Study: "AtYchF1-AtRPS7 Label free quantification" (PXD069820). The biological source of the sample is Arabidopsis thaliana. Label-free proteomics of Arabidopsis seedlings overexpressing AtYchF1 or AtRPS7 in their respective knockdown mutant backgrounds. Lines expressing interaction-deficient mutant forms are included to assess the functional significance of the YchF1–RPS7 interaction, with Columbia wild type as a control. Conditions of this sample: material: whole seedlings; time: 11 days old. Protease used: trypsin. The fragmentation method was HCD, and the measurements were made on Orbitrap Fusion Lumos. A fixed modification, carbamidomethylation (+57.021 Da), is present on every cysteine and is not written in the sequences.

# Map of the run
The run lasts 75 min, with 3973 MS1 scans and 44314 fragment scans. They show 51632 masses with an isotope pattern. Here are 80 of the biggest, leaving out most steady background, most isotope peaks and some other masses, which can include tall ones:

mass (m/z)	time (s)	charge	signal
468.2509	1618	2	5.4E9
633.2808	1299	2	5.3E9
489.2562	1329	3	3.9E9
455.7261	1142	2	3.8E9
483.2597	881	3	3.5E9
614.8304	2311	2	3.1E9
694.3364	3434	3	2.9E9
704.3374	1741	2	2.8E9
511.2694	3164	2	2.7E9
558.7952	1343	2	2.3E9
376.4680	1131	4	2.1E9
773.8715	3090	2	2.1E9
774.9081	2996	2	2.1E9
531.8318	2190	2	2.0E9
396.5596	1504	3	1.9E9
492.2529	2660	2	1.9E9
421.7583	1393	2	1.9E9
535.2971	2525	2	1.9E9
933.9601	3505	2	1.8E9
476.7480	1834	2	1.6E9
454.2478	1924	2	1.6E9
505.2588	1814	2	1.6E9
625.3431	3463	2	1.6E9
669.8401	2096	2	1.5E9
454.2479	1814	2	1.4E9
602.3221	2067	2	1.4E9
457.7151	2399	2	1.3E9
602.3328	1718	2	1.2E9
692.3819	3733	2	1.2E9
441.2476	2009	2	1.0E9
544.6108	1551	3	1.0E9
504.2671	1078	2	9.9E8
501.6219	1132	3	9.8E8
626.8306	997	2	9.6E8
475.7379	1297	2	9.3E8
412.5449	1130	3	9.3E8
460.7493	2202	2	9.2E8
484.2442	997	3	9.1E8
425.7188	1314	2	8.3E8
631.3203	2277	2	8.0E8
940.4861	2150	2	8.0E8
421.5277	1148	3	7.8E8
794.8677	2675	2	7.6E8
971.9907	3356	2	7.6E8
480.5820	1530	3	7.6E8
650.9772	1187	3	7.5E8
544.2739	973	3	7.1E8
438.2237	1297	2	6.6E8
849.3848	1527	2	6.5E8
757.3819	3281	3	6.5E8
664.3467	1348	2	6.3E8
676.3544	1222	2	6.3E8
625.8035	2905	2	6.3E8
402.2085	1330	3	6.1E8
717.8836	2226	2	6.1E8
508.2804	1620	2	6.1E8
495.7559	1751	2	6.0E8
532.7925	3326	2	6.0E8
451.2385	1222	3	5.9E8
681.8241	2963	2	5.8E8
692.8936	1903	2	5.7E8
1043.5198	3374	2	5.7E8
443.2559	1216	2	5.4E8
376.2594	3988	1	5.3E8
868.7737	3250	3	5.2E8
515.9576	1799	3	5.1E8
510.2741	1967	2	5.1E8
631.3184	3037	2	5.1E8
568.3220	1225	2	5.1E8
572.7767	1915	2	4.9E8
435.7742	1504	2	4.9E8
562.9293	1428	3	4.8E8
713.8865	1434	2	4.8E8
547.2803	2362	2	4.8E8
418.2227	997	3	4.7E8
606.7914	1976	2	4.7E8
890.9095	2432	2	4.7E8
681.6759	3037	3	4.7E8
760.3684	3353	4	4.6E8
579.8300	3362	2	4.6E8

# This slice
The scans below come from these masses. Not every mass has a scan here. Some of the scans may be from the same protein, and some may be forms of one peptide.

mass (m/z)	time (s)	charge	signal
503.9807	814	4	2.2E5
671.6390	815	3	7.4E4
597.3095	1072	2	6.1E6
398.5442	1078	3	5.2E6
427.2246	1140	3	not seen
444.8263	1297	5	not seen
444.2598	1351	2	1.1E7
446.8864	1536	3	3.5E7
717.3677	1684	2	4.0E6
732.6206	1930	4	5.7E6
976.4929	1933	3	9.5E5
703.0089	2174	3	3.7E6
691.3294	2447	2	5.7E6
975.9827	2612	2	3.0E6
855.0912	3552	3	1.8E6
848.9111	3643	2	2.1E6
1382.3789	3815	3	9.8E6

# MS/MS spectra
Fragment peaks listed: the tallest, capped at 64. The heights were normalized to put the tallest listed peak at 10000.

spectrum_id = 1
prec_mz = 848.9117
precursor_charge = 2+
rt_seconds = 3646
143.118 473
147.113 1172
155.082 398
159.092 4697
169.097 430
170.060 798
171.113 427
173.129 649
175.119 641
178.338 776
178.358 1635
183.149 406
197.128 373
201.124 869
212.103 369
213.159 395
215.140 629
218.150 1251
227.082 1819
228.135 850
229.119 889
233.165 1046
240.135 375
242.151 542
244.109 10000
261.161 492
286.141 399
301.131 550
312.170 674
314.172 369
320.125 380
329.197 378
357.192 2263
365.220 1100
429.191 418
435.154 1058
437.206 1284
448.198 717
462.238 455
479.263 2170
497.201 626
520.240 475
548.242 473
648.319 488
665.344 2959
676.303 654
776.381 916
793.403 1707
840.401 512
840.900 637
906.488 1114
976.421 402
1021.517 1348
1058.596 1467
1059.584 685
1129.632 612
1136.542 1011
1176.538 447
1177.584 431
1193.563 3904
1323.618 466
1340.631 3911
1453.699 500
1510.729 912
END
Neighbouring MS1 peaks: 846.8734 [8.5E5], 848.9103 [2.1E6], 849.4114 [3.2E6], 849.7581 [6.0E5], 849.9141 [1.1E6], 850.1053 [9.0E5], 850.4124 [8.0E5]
Assigned peaks:
m/z 147.113: y1
m/z 218.150: y2
m/z 365.220: y3
m/z 479.263: y4
m/z 665.344: y5
m/z 793.403: y6
m/z 906.488: y7
m/z 1021.517: y8
m/z 1136.542: y9
m/z 1193.563: y10
m/z 1340.631: y11
m/z 1510.729: y13
m/z 244.109: b2
m/z 357.192: b3
m/z 201.124: y2-NH3
m/z 462.238: y4-NH3
m/z 648.319: y5-NH3
m/z 776.381: y6-NH3
m/z 1176.538: y10-NH3
m/z 329.197: a3
m/z 840.401: parent-NH3²⁺
m/z 143.118: internal-GI-CO
m/z 171.113: internal-GI
m/z 229.119: internal-DI
m/z 233.165: internal-IF-CO
m/z 242.151: internal-IQ
m/z 261.161: internal-IF
m/z 301.131: internal-WN
m/z 320.125: internal-FGD
m/z 429.191: internal-QWN
m/z 435.154: internal-FGDD
m/z 448.198: internal-WNF
m/z 159.092: Imm-W
m/z 840.900: parent-NH3²⁺ iso1
Call: WGIFGDDIQWNFAK
Posterior probability: 99%
Alternatives: none in contention
Source protein: Probable glutathione peroxidase 8 (GPX8, Q8LBU2)

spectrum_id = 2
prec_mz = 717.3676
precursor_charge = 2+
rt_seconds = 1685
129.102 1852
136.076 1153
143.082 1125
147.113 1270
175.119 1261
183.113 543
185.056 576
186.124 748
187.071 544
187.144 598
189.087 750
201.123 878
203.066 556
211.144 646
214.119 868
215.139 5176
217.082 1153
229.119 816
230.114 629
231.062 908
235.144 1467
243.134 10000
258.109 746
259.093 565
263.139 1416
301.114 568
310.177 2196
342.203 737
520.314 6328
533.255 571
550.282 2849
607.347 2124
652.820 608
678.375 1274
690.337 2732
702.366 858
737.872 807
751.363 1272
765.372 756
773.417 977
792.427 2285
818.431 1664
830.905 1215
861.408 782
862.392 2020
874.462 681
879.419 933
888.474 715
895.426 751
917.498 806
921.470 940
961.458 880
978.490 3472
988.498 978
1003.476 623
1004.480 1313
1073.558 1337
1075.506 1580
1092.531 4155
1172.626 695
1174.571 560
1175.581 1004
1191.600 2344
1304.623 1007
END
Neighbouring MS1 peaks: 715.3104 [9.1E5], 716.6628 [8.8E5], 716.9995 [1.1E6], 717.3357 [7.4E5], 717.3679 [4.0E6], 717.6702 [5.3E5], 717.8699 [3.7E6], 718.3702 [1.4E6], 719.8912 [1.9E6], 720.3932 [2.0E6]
Assigned peaks:
m/z 147.113: y1
m/z 310.177: y2
m/z 520.314: y4
m/z 607.347: y5
m/z 792.427: y7
m/z 921.470: y8
m/z 978.490: y9
m/z 1092.531: y10
m/z 1191.600: y11
m/z 243.134: b2
m/z 342.203: b3
m/z 129.102: y1-H2O
m/z 961.458: y9-NH3
m/z 1075.506: y10-NH3
m/z 1174.571: y11-NH3
m/z 215.139: a2
m/z 186.124: internal-VN-CO
m/z 187.071: internal-GE
m/z 201.123: internal-EV-CO
m/z 211.144: internal-PL
m/z 214.119: internal-VN
m/z 229.119: internal-EV
m/z 301.114: internal-NGE
m/z 136.076: Imm-Y
Call: IEVNGENASPLYK
Posterior probability: 99%
Alternatives: none in contention
Source protein: Probable glutathione peroxidase 8 (GPX8, Q8LBU2)
Probably co-isolated: AASEEGEAVEEEVKGGGGMVGR, 3+, precursor 716.67. Ions: b2 143.082, y1 175.119, b3 230.114, y8 690.337, y9 818.431, y10 917.498, y12 1175.581, y13 1304.623

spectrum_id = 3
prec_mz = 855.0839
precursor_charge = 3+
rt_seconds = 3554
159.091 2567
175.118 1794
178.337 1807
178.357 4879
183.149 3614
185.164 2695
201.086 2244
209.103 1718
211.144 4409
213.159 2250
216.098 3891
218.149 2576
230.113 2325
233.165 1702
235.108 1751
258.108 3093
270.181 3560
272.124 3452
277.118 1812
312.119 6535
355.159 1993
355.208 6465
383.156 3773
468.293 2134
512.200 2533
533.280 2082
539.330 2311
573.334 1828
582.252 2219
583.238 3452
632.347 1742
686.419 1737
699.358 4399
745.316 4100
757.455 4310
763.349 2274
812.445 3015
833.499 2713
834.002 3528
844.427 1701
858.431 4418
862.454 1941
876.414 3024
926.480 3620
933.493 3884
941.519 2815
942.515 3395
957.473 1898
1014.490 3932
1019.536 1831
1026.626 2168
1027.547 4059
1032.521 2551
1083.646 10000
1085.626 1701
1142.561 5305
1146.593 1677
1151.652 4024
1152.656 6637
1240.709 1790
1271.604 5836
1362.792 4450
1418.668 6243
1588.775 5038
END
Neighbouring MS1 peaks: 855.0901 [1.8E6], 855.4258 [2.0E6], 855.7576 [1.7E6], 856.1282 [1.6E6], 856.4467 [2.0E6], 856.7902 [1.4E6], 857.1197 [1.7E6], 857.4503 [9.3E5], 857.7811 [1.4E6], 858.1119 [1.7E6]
Assigned peaks:
m/z 218.149: y2
m/z 355.208: y3
m/z 468.293: y4
m/z 539.330: y5
m/z 699.358: y6
m/z 812.445: y7
m/z 926.480: y8
m/z 1142.561: y10
m/z 1271.604: y11
m/z 1418.668: y12
m/z 1588.775: y14
m/z 844.427: y15²⁺
m/z 258.108: b2
m/z 876.414: b8
m/z 312.119: b3-NH3
m/z 383.156: b4-NH3
m/z 512.200: b5-NH3
m/z 582.252: b6-H2O
m/z 583.238: b6-NH3
m/z 745.316: b7-H2O
m/z 957.473: b9-H2O
m/z 1014.490: b10-H2O
m/z 230.113: a2
m/z 185.164: internal-LV-CO
m/z 201.086: internal-EA
m/z 209.103: internal-HA
m/z 213.159: internal-LV
m/z 216.098: internal-TN
m/z 235.108: internal-AY
m/z 270.181: internal-LVG
m/z 272.124: internal-EAA
m/z 277.118: internal-FE
Call: QEAAEAYLVGLFEDTNLCAIHAK
Posterior probability: 90%
Alternatives: none in contention
Source protein: Histone H3.3 (HTR4, P59169) (or a close relative)

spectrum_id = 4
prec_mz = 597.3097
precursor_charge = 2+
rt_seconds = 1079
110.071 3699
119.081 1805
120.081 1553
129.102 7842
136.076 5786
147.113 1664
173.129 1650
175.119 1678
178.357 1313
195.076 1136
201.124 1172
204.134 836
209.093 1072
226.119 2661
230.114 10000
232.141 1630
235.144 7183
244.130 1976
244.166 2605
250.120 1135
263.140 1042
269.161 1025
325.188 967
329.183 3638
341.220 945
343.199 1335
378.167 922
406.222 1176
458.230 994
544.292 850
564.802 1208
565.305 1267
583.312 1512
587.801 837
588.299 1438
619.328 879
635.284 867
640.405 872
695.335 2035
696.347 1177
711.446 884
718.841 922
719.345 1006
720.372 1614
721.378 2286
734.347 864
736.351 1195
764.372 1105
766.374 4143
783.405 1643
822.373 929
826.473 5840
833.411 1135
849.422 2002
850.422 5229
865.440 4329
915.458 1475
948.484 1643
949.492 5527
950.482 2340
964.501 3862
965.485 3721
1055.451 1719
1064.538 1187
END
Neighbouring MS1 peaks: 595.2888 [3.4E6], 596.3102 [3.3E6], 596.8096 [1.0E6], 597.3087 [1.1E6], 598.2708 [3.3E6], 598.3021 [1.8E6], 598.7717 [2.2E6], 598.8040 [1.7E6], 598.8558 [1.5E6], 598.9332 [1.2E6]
Assigned peaks:
m/z 269.161: y2
m/z 406.222: y3
m/z 695.335: y6
m/z 766.374: y7
m/z 865.440: y8
m/z 964.501: y9
m/z 230.114: b2
m/z 329.183: b3
m/z 588.299: parent-H2O²⁺
m/z 110.071: Imm-H
Call: TQVVAGTMHHL
Posterior probability: 99%
Alternatives: none in contention
Source protein: Cysteine proteinase inhibitor 1 (CYS1, Q945Q1)

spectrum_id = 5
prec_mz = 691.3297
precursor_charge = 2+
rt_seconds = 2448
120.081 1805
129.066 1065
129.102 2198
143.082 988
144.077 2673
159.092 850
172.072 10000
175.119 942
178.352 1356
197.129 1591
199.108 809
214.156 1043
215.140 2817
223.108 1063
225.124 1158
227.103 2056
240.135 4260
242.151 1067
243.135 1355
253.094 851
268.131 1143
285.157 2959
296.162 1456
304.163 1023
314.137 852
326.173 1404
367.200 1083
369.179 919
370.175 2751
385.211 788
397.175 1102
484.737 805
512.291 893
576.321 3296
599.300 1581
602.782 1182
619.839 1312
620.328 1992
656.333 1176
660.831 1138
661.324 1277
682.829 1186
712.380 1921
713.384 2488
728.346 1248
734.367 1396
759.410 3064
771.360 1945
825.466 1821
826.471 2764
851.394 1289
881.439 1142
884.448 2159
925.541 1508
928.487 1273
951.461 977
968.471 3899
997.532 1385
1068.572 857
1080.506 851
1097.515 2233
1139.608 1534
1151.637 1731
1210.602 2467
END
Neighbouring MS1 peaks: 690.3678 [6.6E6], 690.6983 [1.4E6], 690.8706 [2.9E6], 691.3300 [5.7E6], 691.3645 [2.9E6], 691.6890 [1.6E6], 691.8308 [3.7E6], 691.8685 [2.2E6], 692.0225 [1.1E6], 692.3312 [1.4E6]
Assigned peaks:
m/z 370.175: y3
m/z 620.328: y5
m/z 734.367: y6
m/z 881.439: y7
m/z 968.471: y8
m/z 484.737: y8²⁺
m/z 1097.515: y9
m/z 1210.602: y10
m/z 172.072: b1
m/z 285.157: b2
m/z 268.131: b2-NH3
m/z 397.175: b3-NH3
m/z 144.077: a1
m/z 682.829: parent-NH3²⁺
m/z 120.081: Imm-F
Call: (carb)-QLESFNHLHDV
Posterior probability: 85%
Alternatives: other (15%)
Source protein: Cysteine proteinase inhibitor 1 (CYS1, Q945Q1)

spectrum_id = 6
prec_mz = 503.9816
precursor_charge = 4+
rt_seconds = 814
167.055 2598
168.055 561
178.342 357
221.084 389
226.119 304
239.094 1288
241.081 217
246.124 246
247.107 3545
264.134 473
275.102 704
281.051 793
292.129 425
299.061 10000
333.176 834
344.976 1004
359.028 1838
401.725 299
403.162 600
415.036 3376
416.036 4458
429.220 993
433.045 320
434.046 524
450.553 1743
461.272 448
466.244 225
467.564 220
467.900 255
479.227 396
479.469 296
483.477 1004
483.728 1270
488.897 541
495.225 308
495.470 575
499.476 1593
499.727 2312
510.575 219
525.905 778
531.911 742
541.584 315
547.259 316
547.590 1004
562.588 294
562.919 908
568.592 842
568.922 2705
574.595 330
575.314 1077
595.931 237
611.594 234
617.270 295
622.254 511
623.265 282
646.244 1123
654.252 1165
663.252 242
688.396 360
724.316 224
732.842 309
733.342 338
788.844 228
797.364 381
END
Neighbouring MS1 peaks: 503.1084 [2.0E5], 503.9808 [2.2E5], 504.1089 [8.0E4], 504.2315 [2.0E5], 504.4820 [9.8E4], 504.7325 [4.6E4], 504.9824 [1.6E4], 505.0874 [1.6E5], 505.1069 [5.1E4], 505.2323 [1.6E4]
Assigned peaks:
m/z 333.176: y3
m/z 461.272: y4
m/z 575.314: y5
m/z 688.396: y6
m/z 401.725: y7²⁺
m/z 466.244: y8²⁺
m/z 450.553: y11³⁺
m/z 732.842: y12²⁺
m/z 488.897: y12³⁺
m/z 797.364: y13²⁺
m/z 531.911: y13³⁺
m/z 574.595: y14³⁺
m/z 292.129: b2
m/z 663.252: b10²⁺
m/z 724.316: y12-NH3²⁺
m/z 788.844: y13-NH3²⁺
m/z 275.102: b2-NH3
m/z 403.162: b3-NH3
m/z 646.244: b5-H2O
m/z 654.252: b10-H2O²⁺
m/z 264.134: a2
m/z 499.476: parent-H2O⁴⁺
m/z 499.727: parent-NH3⁴⁺
m/z 733.342: y12²⁺ iso1
Call: QYQEDM(ox)RDENLNKGEK
Posterior probability: 99%
Alternatives: none in contention
Source protein: phosphoribosylaminoimidazole carboxylase (At2g37690, O80937)

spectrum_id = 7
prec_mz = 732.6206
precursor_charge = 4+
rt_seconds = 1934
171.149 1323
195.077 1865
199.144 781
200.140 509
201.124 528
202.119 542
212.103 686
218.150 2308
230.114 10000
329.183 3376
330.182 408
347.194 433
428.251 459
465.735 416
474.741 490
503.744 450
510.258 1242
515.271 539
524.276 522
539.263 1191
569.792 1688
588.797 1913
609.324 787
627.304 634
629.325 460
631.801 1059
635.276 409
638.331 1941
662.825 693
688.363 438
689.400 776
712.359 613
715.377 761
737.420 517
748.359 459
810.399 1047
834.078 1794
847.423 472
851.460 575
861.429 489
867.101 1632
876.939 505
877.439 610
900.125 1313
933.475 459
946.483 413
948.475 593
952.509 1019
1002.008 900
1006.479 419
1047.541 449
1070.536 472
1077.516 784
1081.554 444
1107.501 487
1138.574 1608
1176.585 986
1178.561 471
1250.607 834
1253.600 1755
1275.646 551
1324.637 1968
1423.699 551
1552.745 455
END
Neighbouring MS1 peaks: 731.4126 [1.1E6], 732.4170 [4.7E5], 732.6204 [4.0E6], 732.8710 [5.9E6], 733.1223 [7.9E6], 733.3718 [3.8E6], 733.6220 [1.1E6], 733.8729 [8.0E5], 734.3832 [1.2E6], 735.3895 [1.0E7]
Assigned peaks:
m/z 218.150: y2
m/z 347.194: y3
m/z 510.258: y4
m/z 609.324: y5
m/z 737.420: y6
m/z 851.460: y7
m/z 952.509: y8
m/z 1081.554: y9
m/z 1138.574: y10
m/z 569.792: y10²⁺
m/z 1253.600: y11
m/z 627.304: y11²⁺
m/z 1324.637: y12
m/z 662.825: y12²⁺
m/z 1423.699: y13
m/z 712.359: y13²⁺
m/z 1552.745: y14
m/z 876.939: y16²⁺
m/z 933.475: y17²⁺
m/z 1002.008: y18²⁺
m/z 1070.536: y19²⁺
m/z 810.399: y22³⁺
m/z 1250.607: y23²⁺
m/z 834.078: y23³⁺
m/z 867.101: y24³⁺
m/z 900.125: y25³⁺
m/z 230.114: b2
m/z 329.183: b3
m/z 428.251: b4
m/z 688.363: b13²⁺
m/z 200.140: y2-H2O
m/z 201.124: y2-NH3
m/z 212.103: b2-H2O
m/z 202.119: a2
m/z 171.149: internal-VV-CO
m/z 199.144: internal-VV
m/z 877.439: y16²⁺ iso1
Call: TQVVAGTMHHLTVEVADGETNKVYEAK
Posterior probability: 99%
Alternatives: none in contention
Source protein: Cysteine proteinase inhibitor 1 (CYS1, Q945Q1)

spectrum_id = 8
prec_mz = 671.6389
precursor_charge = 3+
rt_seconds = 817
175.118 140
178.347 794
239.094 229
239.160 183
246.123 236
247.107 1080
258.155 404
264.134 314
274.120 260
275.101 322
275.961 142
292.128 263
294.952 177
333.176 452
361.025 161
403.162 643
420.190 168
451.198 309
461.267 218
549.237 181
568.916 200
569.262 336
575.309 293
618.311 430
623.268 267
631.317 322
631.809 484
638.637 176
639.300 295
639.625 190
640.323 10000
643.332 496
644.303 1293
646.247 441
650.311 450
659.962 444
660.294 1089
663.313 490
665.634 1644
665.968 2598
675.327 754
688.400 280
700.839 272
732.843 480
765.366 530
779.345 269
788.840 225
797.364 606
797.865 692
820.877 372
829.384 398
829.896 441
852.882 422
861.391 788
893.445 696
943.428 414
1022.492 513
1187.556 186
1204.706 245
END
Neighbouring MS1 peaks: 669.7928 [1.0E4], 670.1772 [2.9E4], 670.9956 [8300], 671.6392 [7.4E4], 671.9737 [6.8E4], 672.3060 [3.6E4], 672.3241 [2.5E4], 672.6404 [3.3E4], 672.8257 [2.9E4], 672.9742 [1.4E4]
Same neutral mass as scan 6, at another charge and at about the same time. Shared peaks include scan 6's b2, y3, y4, y5, y6, y12²⁺ and y13²⁺.
Assigned peaks:
m/z 333.176: y3
m/z 461.267: y4
m/z 575.309: y5
m/z 688.400: y6
m/z 675.327: y11²⁺
m/z 732.843: y12²⁺
m/z 797.364: y13²⁺
m/z 861.391: y14²⁺
m/z 292.128: b2
m/z 420.190: b3
m/z 549.237: b4
m/z 643.332: y11-CH4SO²⁺
m/z 700.839: y12-CH4SO²⁺
m/z 765.366: y13-CH4SO²⁺
m/z 788.840: y13-NH3²⁺
m/z 852.882: y14-NH3²⁺
m/z 274.120: b2-H2O
m/z 275.101: b2-NH3
m/z 403.162: b3-NH3
m/z 646.247: b5-H2O
m/z 264.134: a2
m/z 665.634: parent-H2O³⁺
m/z 665.968: parent-NH3³⁺
m/z 797.865: y13²⁺ iso1
Call: QYQEDM(ox)RDENLNKGEK
Posterior probability: 99%
Alternatives: none in contention
Source protein: phosphoribosylaminoimidazole carboxylase (At2g37690, O80937)

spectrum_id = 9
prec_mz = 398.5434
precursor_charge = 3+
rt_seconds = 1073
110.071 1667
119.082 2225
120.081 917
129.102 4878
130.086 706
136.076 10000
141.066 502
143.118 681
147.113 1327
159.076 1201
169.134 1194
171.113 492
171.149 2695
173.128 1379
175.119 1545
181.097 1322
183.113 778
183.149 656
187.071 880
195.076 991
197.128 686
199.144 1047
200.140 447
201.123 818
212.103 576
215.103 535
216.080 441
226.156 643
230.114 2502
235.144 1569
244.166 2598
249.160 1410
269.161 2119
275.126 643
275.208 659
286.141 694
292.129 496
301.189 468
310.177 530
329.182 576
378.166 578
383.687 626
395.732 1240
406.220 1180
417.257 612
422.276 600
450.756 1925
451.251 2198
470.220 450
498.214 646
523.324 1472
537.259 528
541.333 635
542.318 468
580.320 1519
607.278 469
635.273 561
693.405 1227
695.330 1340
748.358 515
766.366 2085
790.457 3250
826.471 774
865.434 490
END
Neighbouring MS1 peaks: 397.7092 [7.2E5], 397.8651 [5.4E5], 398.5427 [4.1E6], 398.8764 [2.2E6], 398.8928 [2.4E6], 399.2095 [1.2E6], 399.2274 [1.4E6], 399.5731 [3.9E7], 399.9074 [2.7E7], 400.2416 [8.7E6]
Same neutral mass as scan 4, at another charge and at about the same time. Shared peaks include scan 4's b2, b3, y2, y3, y6, y7 and y8.
Assigned peaks:
m/z 269.161: y2
m/z 406.220: y3
m/z 537.259: y4
m/z 695.330: y6
m/z 766.366: y7
m/z 383.687: y7²⁺
m/z 865.434: y8
m/z 230.114: b2
m/z 329.182: b3
m/z 748.358: y7-H2O
m/z 212.103: b2-H2O
m/z 301.189: a3
m/z 110.071: Imm-H
Call: TQVVAGTMHHL
Posterior probability: 99%
Alternatives: none in contention
Source protein: Cysteine proteinase inhibitor 1 (CYS1, Q945Q1)

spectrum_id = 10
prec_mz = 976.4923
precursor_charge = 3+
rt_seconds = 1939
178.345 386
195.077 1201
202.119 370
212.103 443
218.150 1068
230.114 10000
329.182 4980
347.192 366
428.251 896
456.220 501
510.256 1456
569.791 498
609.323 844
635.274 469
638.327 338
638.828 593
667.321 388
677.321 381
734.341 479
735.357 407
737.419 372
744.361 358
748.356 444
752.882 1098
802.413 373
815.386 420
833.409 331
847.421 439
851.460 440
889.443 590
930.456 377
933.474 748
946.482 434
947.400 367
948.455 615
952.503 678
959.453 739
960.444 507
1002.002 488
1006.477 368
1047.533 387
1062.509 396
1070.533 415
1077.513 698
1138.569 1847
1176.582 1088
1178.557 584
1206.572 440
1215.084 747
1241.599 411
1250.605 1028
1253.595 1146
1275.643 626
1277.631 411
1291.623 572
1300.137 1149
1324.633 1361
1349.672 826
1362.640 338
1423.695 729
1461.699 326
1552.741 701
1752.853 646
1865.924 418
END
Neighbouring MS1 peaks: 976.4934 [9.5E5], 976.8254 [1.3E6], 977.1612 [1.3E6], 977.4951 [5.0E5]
The same neutral mass as scan 7, in a different charge state and at about the same time. Shared peaks include scan 7's y11, y12, y13, y14, y17²⁺, y18²⁺, y19²⁺ and y23²⁺.
Assigned peaks:
m/z 218.150: y2
m/z 347.192: y3
m/z 510.256: y4
m/z 609.323: y5
m/z 737.419: y6
m/z 851.460: y7
m/z 952.503: y8
m/z 1138.569: y10
m/z 569.791: y10²⁺
m/z 1253.595: y11
m/z 1324.633: y12
m/z 1423.695: y13
m/z 1552.741: y14
m/z 1752.853: y16
m/z 1865.924: y17
m/z 933.474: y17²⁺
m/z 1002.002: y18²⁺
m/z 1070.533: y19²⁺
m/z 1215.084: y22²⁺
m/z 1250.605: y23²⁺
m/z 1300.137: y24²⁺
m/z 1349.672: y25²⁺
m/z 230.114: b2
m/z 329.182: b3
m/z 428.251: b4
m/z 1062.509: b10
m/z 638.828: b12²⁺
m/z 752.882: b14²⁺
m/z 802.413: b15²⁺
m/z 1206.572: y22-NH3²⁺
m/z 1241.599: y23-H2O²⁺
m/z 1291.623: y24-NH3²⁺
m/z 212.103: b2-H2O
m/z 744.361: b14-NH3²⁺
m/z 202.119: a2
Call: TQVVAGTMHHLTVEVADGETNKVYEAK
Posterior probability: 99%
Alternatives: none in contention
Source protein: Cysteine proteinase inhibitor 1 (CYS1, Q945Q1)

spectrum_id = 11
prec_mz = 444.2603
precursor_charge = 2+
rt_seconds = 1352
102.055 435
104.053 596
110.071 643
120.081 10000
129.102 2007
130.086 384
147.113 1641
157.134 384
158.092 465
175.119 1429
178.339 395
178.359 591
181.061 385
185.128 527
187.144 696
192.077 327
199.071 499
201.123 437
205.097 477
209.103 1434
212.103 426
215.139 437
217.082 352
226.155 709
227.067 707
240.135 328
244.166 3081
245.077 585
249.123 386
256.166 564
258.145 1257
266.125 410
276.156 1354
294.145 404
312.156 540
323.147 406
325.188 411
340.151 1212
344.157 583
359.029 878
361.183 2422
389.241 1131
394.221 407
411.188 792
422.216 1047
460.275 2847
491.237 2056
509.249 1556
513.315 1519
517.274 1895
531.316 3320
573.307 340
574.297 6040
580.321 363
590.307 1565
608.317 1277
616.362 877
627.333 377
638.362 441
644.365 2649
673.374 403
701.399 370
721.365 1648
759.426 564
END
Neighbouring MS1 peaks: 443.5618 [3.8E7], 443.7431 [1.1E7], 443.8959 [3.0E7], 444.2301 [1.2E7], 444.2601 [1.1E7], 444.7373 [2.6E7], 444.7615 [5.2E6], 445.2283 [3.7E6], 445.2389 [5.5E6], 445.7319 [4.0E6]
Assigned peaks:
m/z 147.113: y1
m/z 244.166: y2
m/z 513.315: b4
m/z 644.365: b5
m/z 129.102: y1-H2O
m/z 130.086: y1-NH3
m/z 226.155: y2-H2O
m/z 627.333: b5-NH3
m/z 616.362: a5
m/z 104.053: Imm-M
Call: (carb)-RVTIMPK
Posterior probability: 25%
Alternatives: other (75%)
Source protein: Histone H3.3 (HTR4, P59169) (or a close relative), if the peptide is right

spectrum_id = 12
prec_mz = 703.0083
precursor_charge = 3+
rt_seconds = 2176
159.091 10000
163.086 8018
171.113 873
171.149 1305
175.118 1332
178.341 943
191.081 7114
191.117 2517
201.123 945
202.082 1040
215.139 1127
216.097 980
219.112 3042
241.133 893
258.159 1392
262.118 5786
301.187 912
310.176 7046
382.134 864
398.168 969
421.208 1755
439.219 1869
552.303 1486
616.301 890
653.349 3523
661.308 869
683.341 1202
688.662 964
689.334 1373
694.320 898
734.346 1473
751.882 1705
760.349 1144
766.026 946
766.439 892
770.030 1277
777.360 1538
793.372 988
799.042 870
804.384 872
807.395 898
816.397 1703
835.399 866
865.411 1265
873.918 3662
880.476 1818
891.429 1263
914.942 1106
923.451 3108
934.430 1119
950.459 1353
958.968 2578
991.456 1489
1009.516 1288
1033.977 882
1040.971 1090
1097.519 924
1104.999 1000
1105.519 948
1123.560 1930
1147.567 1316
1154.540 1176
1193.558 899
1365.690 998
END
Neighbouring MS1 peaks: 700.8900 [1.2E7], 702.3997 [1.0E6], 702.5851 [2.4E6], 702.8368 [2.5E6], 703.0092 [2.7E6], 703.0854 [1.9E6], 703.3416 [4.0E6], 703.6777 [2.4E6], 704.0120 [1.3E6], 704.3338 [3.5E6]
Assigned peaks:
m/z 310.176: y2
m/z 439.219: y3
m/z 552.303: y4
m/z 653.349: y5
m/z 766.439: y6
m/z 880.476: y7
m/z 1009.516: y8
m/z 1123.560: y9
m/z 1365.690: y11
m/z 751.882: y12²⁺
m/z 816.397: y13²⁺
m/z 873.918: y14²⁺
m/z 923.451: y15²⁺
m/z 958.968: y16²⁺
m/z 191.081: b1
m/z 262.118: b2
m/z 421.208: y3-H2O
m/z 807.395: y13-H2O²⁺
m/z 865.411: y14-NH3²⁺
m/z 914.942: y15-NH3²⁺
m/z 950.459: y16-NH3²⁺
m/z 163.086: a1
m/z 171.113: internal-AV
m/z 215.139: internal-LT
m/z 382.134: internal-DEH
Call: (carb)-FAVDEHNKNENLTLEYK
Posterior probability: 85%
Alternatives: other (15%)
Source protein: Cysteine proteinase inhibitor 1 (CYS1, Q945Q1)

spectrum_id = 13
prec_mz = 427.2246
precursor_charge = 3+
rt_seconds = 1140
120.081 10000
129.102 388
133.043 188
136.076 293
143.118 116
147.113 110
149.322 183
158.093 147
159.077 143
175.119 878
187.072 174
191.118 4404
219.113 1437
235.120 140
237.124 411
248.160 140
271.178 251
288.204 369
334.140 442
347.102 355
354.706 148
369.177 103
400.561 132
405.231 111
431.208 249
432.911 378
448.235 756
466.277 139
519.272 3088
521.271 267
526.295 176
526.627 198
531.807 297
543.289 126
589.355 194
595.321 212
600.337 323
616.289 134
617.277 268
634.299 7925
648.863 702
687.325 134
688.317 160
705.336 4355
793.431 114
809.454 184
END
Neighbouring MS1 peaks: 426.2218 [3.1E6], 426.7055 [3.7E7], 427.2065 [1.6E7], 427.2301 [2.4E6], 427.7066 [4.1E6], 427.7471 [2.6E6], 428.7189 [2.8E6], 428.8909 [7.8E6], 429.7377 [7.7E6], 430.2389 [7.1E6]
Assigned peaks:
m/z 175.119: y1
m/z 466.277: y3
m/z 595.321: y4
m/z 354.706: y5²⁺
m/z 809.454: y6
m/z 405.231: y6²⁺
m/z 158.093: y1-NH3
m/z 136.076: Imm-Y
Call: NENLTLEYKR
Posterior probability: 90%
Alternatives: none in contention
Source protein: Cysteine proteinase inhibitor 1 (CYS1, Q945Q1)
Probably co-isolated: FADACLR, 2+, precursor 426.71. Ions: b2 219.113, y2 288.204, b3 334.140, y3 448.235, y4 519.272, y5 634.299, y6 705.336

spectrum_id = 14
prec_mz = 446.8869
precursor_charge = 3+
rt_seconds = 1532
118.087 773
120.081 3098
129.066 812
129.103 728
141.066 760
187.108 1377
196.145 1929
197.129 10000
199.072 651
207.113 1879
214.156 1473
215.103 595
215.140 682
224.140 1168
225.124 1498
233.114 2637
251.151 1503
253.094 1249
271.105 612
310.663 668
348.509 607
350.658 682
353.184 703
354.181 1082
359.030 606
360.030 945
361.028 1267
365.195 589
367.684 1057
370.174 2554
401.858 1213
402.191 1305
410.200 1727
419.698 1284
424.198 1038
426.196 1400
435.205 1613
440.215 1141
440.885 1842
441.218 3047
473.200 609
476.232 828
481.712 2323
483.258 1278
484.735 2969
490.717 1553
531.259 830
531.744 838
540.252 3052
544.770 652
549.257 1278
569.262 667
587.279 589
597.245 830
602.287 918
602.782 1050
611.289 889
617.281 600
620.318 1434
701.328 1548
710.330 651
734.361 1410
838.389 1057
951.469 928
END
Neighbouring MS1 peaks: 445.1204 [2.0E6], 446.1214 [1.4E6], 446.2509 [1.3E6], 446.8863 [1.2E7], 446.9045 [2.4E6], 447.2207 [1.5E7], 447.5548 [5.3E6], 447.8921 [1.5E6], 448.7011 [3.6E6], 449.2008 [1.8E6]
Relative to scan 5, this peptide measures about 43.01 Da lighter. Shared peaks include that scan's y3, y5, y6 and y8²⁺.
Assigned peaks:
m/z 118.087: y1
m/z 233.114: y2
m/z 370.174: y3
m/z 483.258: y4
m/z 620.318: y5
m/z 310.663: y5²⁺
m/z 734.361: y6
m/z 367.684: y6²⁺
m/z 441.218: y7²⁺
m/z 484.735: y8²⁺
m/z 549.257: y9²⁺
m/z 611.289: b10²⁺
m/z 215.103: y2-H2O
m/z 540.252: y9-H2O²⁺
m/z 224.140: b2-H2O
m/z 225.124: b2-NH3
m/z 353.184: b3-H2O
m/z 440.215: b4-H2O
m/z 587.279: b5-H2O
m/z 701.328: b6-H2O
m/z 838.389: b7-H2O
m/z 419.698: b7-H2O²⁺
m/z 951.469: b8-H2O
m/z 544.770: b9-H2O²⁺
m/z 602.287: b10-H2O²⁺
m/z 602.782: b10-NH3²⁺
m/z 214.156: a2
m/z 440.885: parent-H2O³⁺
m/z 251.151: internal-HL
m/z 253.094: internal-HD
m/z 365.195: internal-NHL
m/z 120.081: Imm-F
Call: QLESFNHLHDV
Posterior probability: 99%
Alternatives: none in contention
Source protein: Cysteine proteinase inhibitor 1 (CYS1, Q945Q1)

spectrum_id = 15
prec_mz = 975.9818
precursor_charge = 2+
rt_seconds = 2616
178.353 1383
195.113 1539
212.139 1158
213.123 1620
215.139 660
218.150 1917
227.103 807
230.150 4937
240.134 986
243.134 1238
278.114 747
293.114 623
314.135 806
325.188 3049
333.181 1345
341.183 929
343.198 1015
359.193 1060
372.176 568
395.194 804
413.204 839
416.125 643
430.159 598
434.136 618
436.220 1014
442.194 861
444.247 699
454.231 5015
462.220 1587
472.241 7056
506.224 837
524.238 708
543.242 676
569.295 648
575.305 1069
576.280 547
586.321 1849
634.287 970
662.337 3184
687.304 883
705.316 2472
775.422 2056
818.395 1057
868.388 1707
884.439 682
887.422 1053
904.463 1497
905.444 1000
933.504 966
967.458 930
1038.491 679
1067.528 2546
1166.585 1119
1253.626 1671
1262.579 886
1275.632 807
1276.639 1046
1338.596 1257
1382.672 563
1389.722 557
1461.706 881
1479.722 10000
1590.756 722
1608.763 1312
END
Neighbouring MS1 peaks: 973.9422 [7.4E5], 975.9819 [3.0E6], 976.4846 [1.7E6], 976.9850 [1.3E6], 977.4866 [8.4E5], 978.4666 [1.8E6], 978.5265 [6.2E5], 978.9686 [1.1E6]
Assigned peaks:
m/z 218.150: y2
m/z 333.181: y3
m/z 462.220: y4
m/z 575.305: y5
m/z 662.337: y6
m/z 775.422: y7
m/z 904.463: y8
m/z 1067.528: y9
m/z 1253.626: y11
m/z 1382.672: y12
m/z 1479.722: y13
m/z 1608.763: y14
m/z 343.198: b3
m/z 472.241: b4
m/z 569.295: b5
m/z 884.439: b8
m/z 1461.706: y13-H2O
m/z 1590.756: y14-H2O
m/z 325.188: b3-H2O
m/z 454.231: b4-H2O
m/z 444.247: a4
m/z 212.139: internal-TK-H2O
m/z 215.139: internal-EL-CO
m/z 227.103: internal-EP
m/z 230.150: internal-TK
m/z 243.134: internal-EL
m/z 293.114: internal-YE
m/z 314.135: internal-PES
m/z 341.183: internal-TKE-H2O
m/z 359.193: internal-TKE
m/z 413.204: internal-PESV
m/z 705.316: internal-PESVYE
Call: (ac)-ATKEPESVYELSIEDAK
Posterior probability: 99%
Alternatives: none in contention
Source protein: Probable glutathione peroxidase 8 (GPX8, Q8LBU2)

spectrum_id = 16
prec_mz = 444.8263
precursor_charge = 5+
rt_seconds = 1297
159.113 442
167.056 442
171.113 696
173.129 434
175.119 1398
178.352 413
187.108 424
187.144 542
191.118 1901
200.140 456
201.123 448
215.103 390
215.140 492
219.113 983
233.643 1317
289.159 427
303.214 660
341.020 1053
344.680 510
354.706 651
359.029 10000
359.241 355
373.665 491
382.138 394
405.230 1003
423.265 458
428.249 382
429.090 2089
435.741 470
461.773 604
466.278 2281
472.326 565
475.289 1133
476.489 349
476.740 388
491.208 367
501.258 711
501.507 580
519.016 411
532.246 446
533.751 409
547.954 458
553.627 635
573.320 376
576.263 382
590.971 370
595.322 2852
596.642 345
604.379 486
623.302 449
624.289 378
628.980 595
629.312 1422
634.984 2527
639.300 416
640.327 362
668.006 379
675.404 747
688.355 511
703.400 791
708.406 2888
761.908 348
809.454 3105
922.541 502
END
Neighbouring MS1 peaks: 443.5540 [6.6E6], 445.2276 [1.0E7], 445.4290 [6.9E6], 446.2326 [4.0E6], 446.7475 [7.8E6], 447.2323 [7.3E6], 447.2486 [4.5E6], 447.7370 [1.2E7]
Compared with scan 13, this peptide measures about 940.44 Da heavier. Recurring here: scan 13's y1, y3, y4, y5²⁺, y6 and y6²⁺.
Assigned peaks:
m/z 175.119: y1
m/z 303.214: y2
m/z 466.278: y3
m/z 233.643: y3²⁺
m/z 595.322: y4
m/z 708.406: y5
m/z 354.706: y5²⁺
m/z 809.454: y6
m/z 405.230: y6²⁺
m/z 922.541: y7
m/z 461.773: y7²⁺
m/z 553.627: y13³⁺
m/z 596.642: y14³⁺
m/z 634.984: y15³⁺
m/z 668.006: y16³⁺
m/z 219.113: b2
m/z 289.159: y4-H2O²⁺
m/z 191.118: a2
m/z 171.113: internal-AV
m/z 187.108: internal-VD-CO
m/z 187.144: internal-LT-CO
m/z 215.103: internal-VD
m/z 215.140: internal-LT
m/z 382.138: internal-DEH
Call: FAVDEHNKNENLTLEYKR
Posterior probability: 99%
Alternatives: none in contention
Source protein: Cysteine proteinase inhibitor 1 (CYS1, Q945Q1)

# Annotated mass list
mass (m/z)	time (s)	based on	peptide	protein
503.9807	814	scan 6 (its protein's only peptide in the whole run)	QYQEDM(ox)RDENLNKGEK	phosphoribosylaminoimidazole carboxylase (O80937) (rests on one peptide)
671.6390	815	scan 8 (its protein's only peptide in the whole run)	QYQEDM(ox)RDENLNKGEK	phosphoribosylaminoimidazole carboxylase (O80937) (rests on one peptide)
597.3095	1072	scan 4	TQVVAGTMHHL	CYS1
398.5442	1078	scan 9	TQVVAGTMHHL	CYS1
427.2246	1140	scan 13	NENLTLEYKR	CYS1
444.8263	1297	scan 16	FAVDEHNKNENLTLEYKR	CYS1
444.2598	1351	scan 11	(carb)-RVTIMPK (only a guess)	HTR4 (or a close relative), if the peptide is right
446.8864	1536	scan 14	QLESFNHLHDV	CYS1
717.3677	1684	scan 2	IEVNGENASPLYK	GPX8
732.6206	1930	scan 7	TQVVAGTMHHLTVEVADGETNKVYEAK	CYS1
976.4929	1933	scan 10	TQVVAGTMHHLTVEVADGETNKVYEAK	CYS1
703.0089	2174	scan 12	(carb)-FAVDEHNKNENLTLEYK	CYS1
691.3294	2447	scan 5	(carb)-QLESFNHLHDV	CYS1
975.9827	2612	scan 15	(ac)-ATKEPESVYELSIEDAK	GPX8
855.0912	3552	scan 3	QEAAEAYLVGLFEDTNLCAIHAK	HTR4 (or a close relative)
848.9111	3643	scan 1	WGIFGDDIQWNFAK	GPX8
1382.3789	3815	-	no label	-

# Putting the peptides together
- Scans 1, 2 and 15: 3 peptides of Probable glutathione peroxidase 8 (GPX8, Q8LBU2). These scans cover residues 2-18, 102-114 and 121-134 of its 167 residues.
- Scans 4, 5, 7, 9, 10, 12, 13, 14 and 16: 6 peptides of Cysteine proteinase inhibitor 1 (CYS1, Q945Q1). These scans cover residues 31-48, 54-80 and 91-101 of its 101 residues.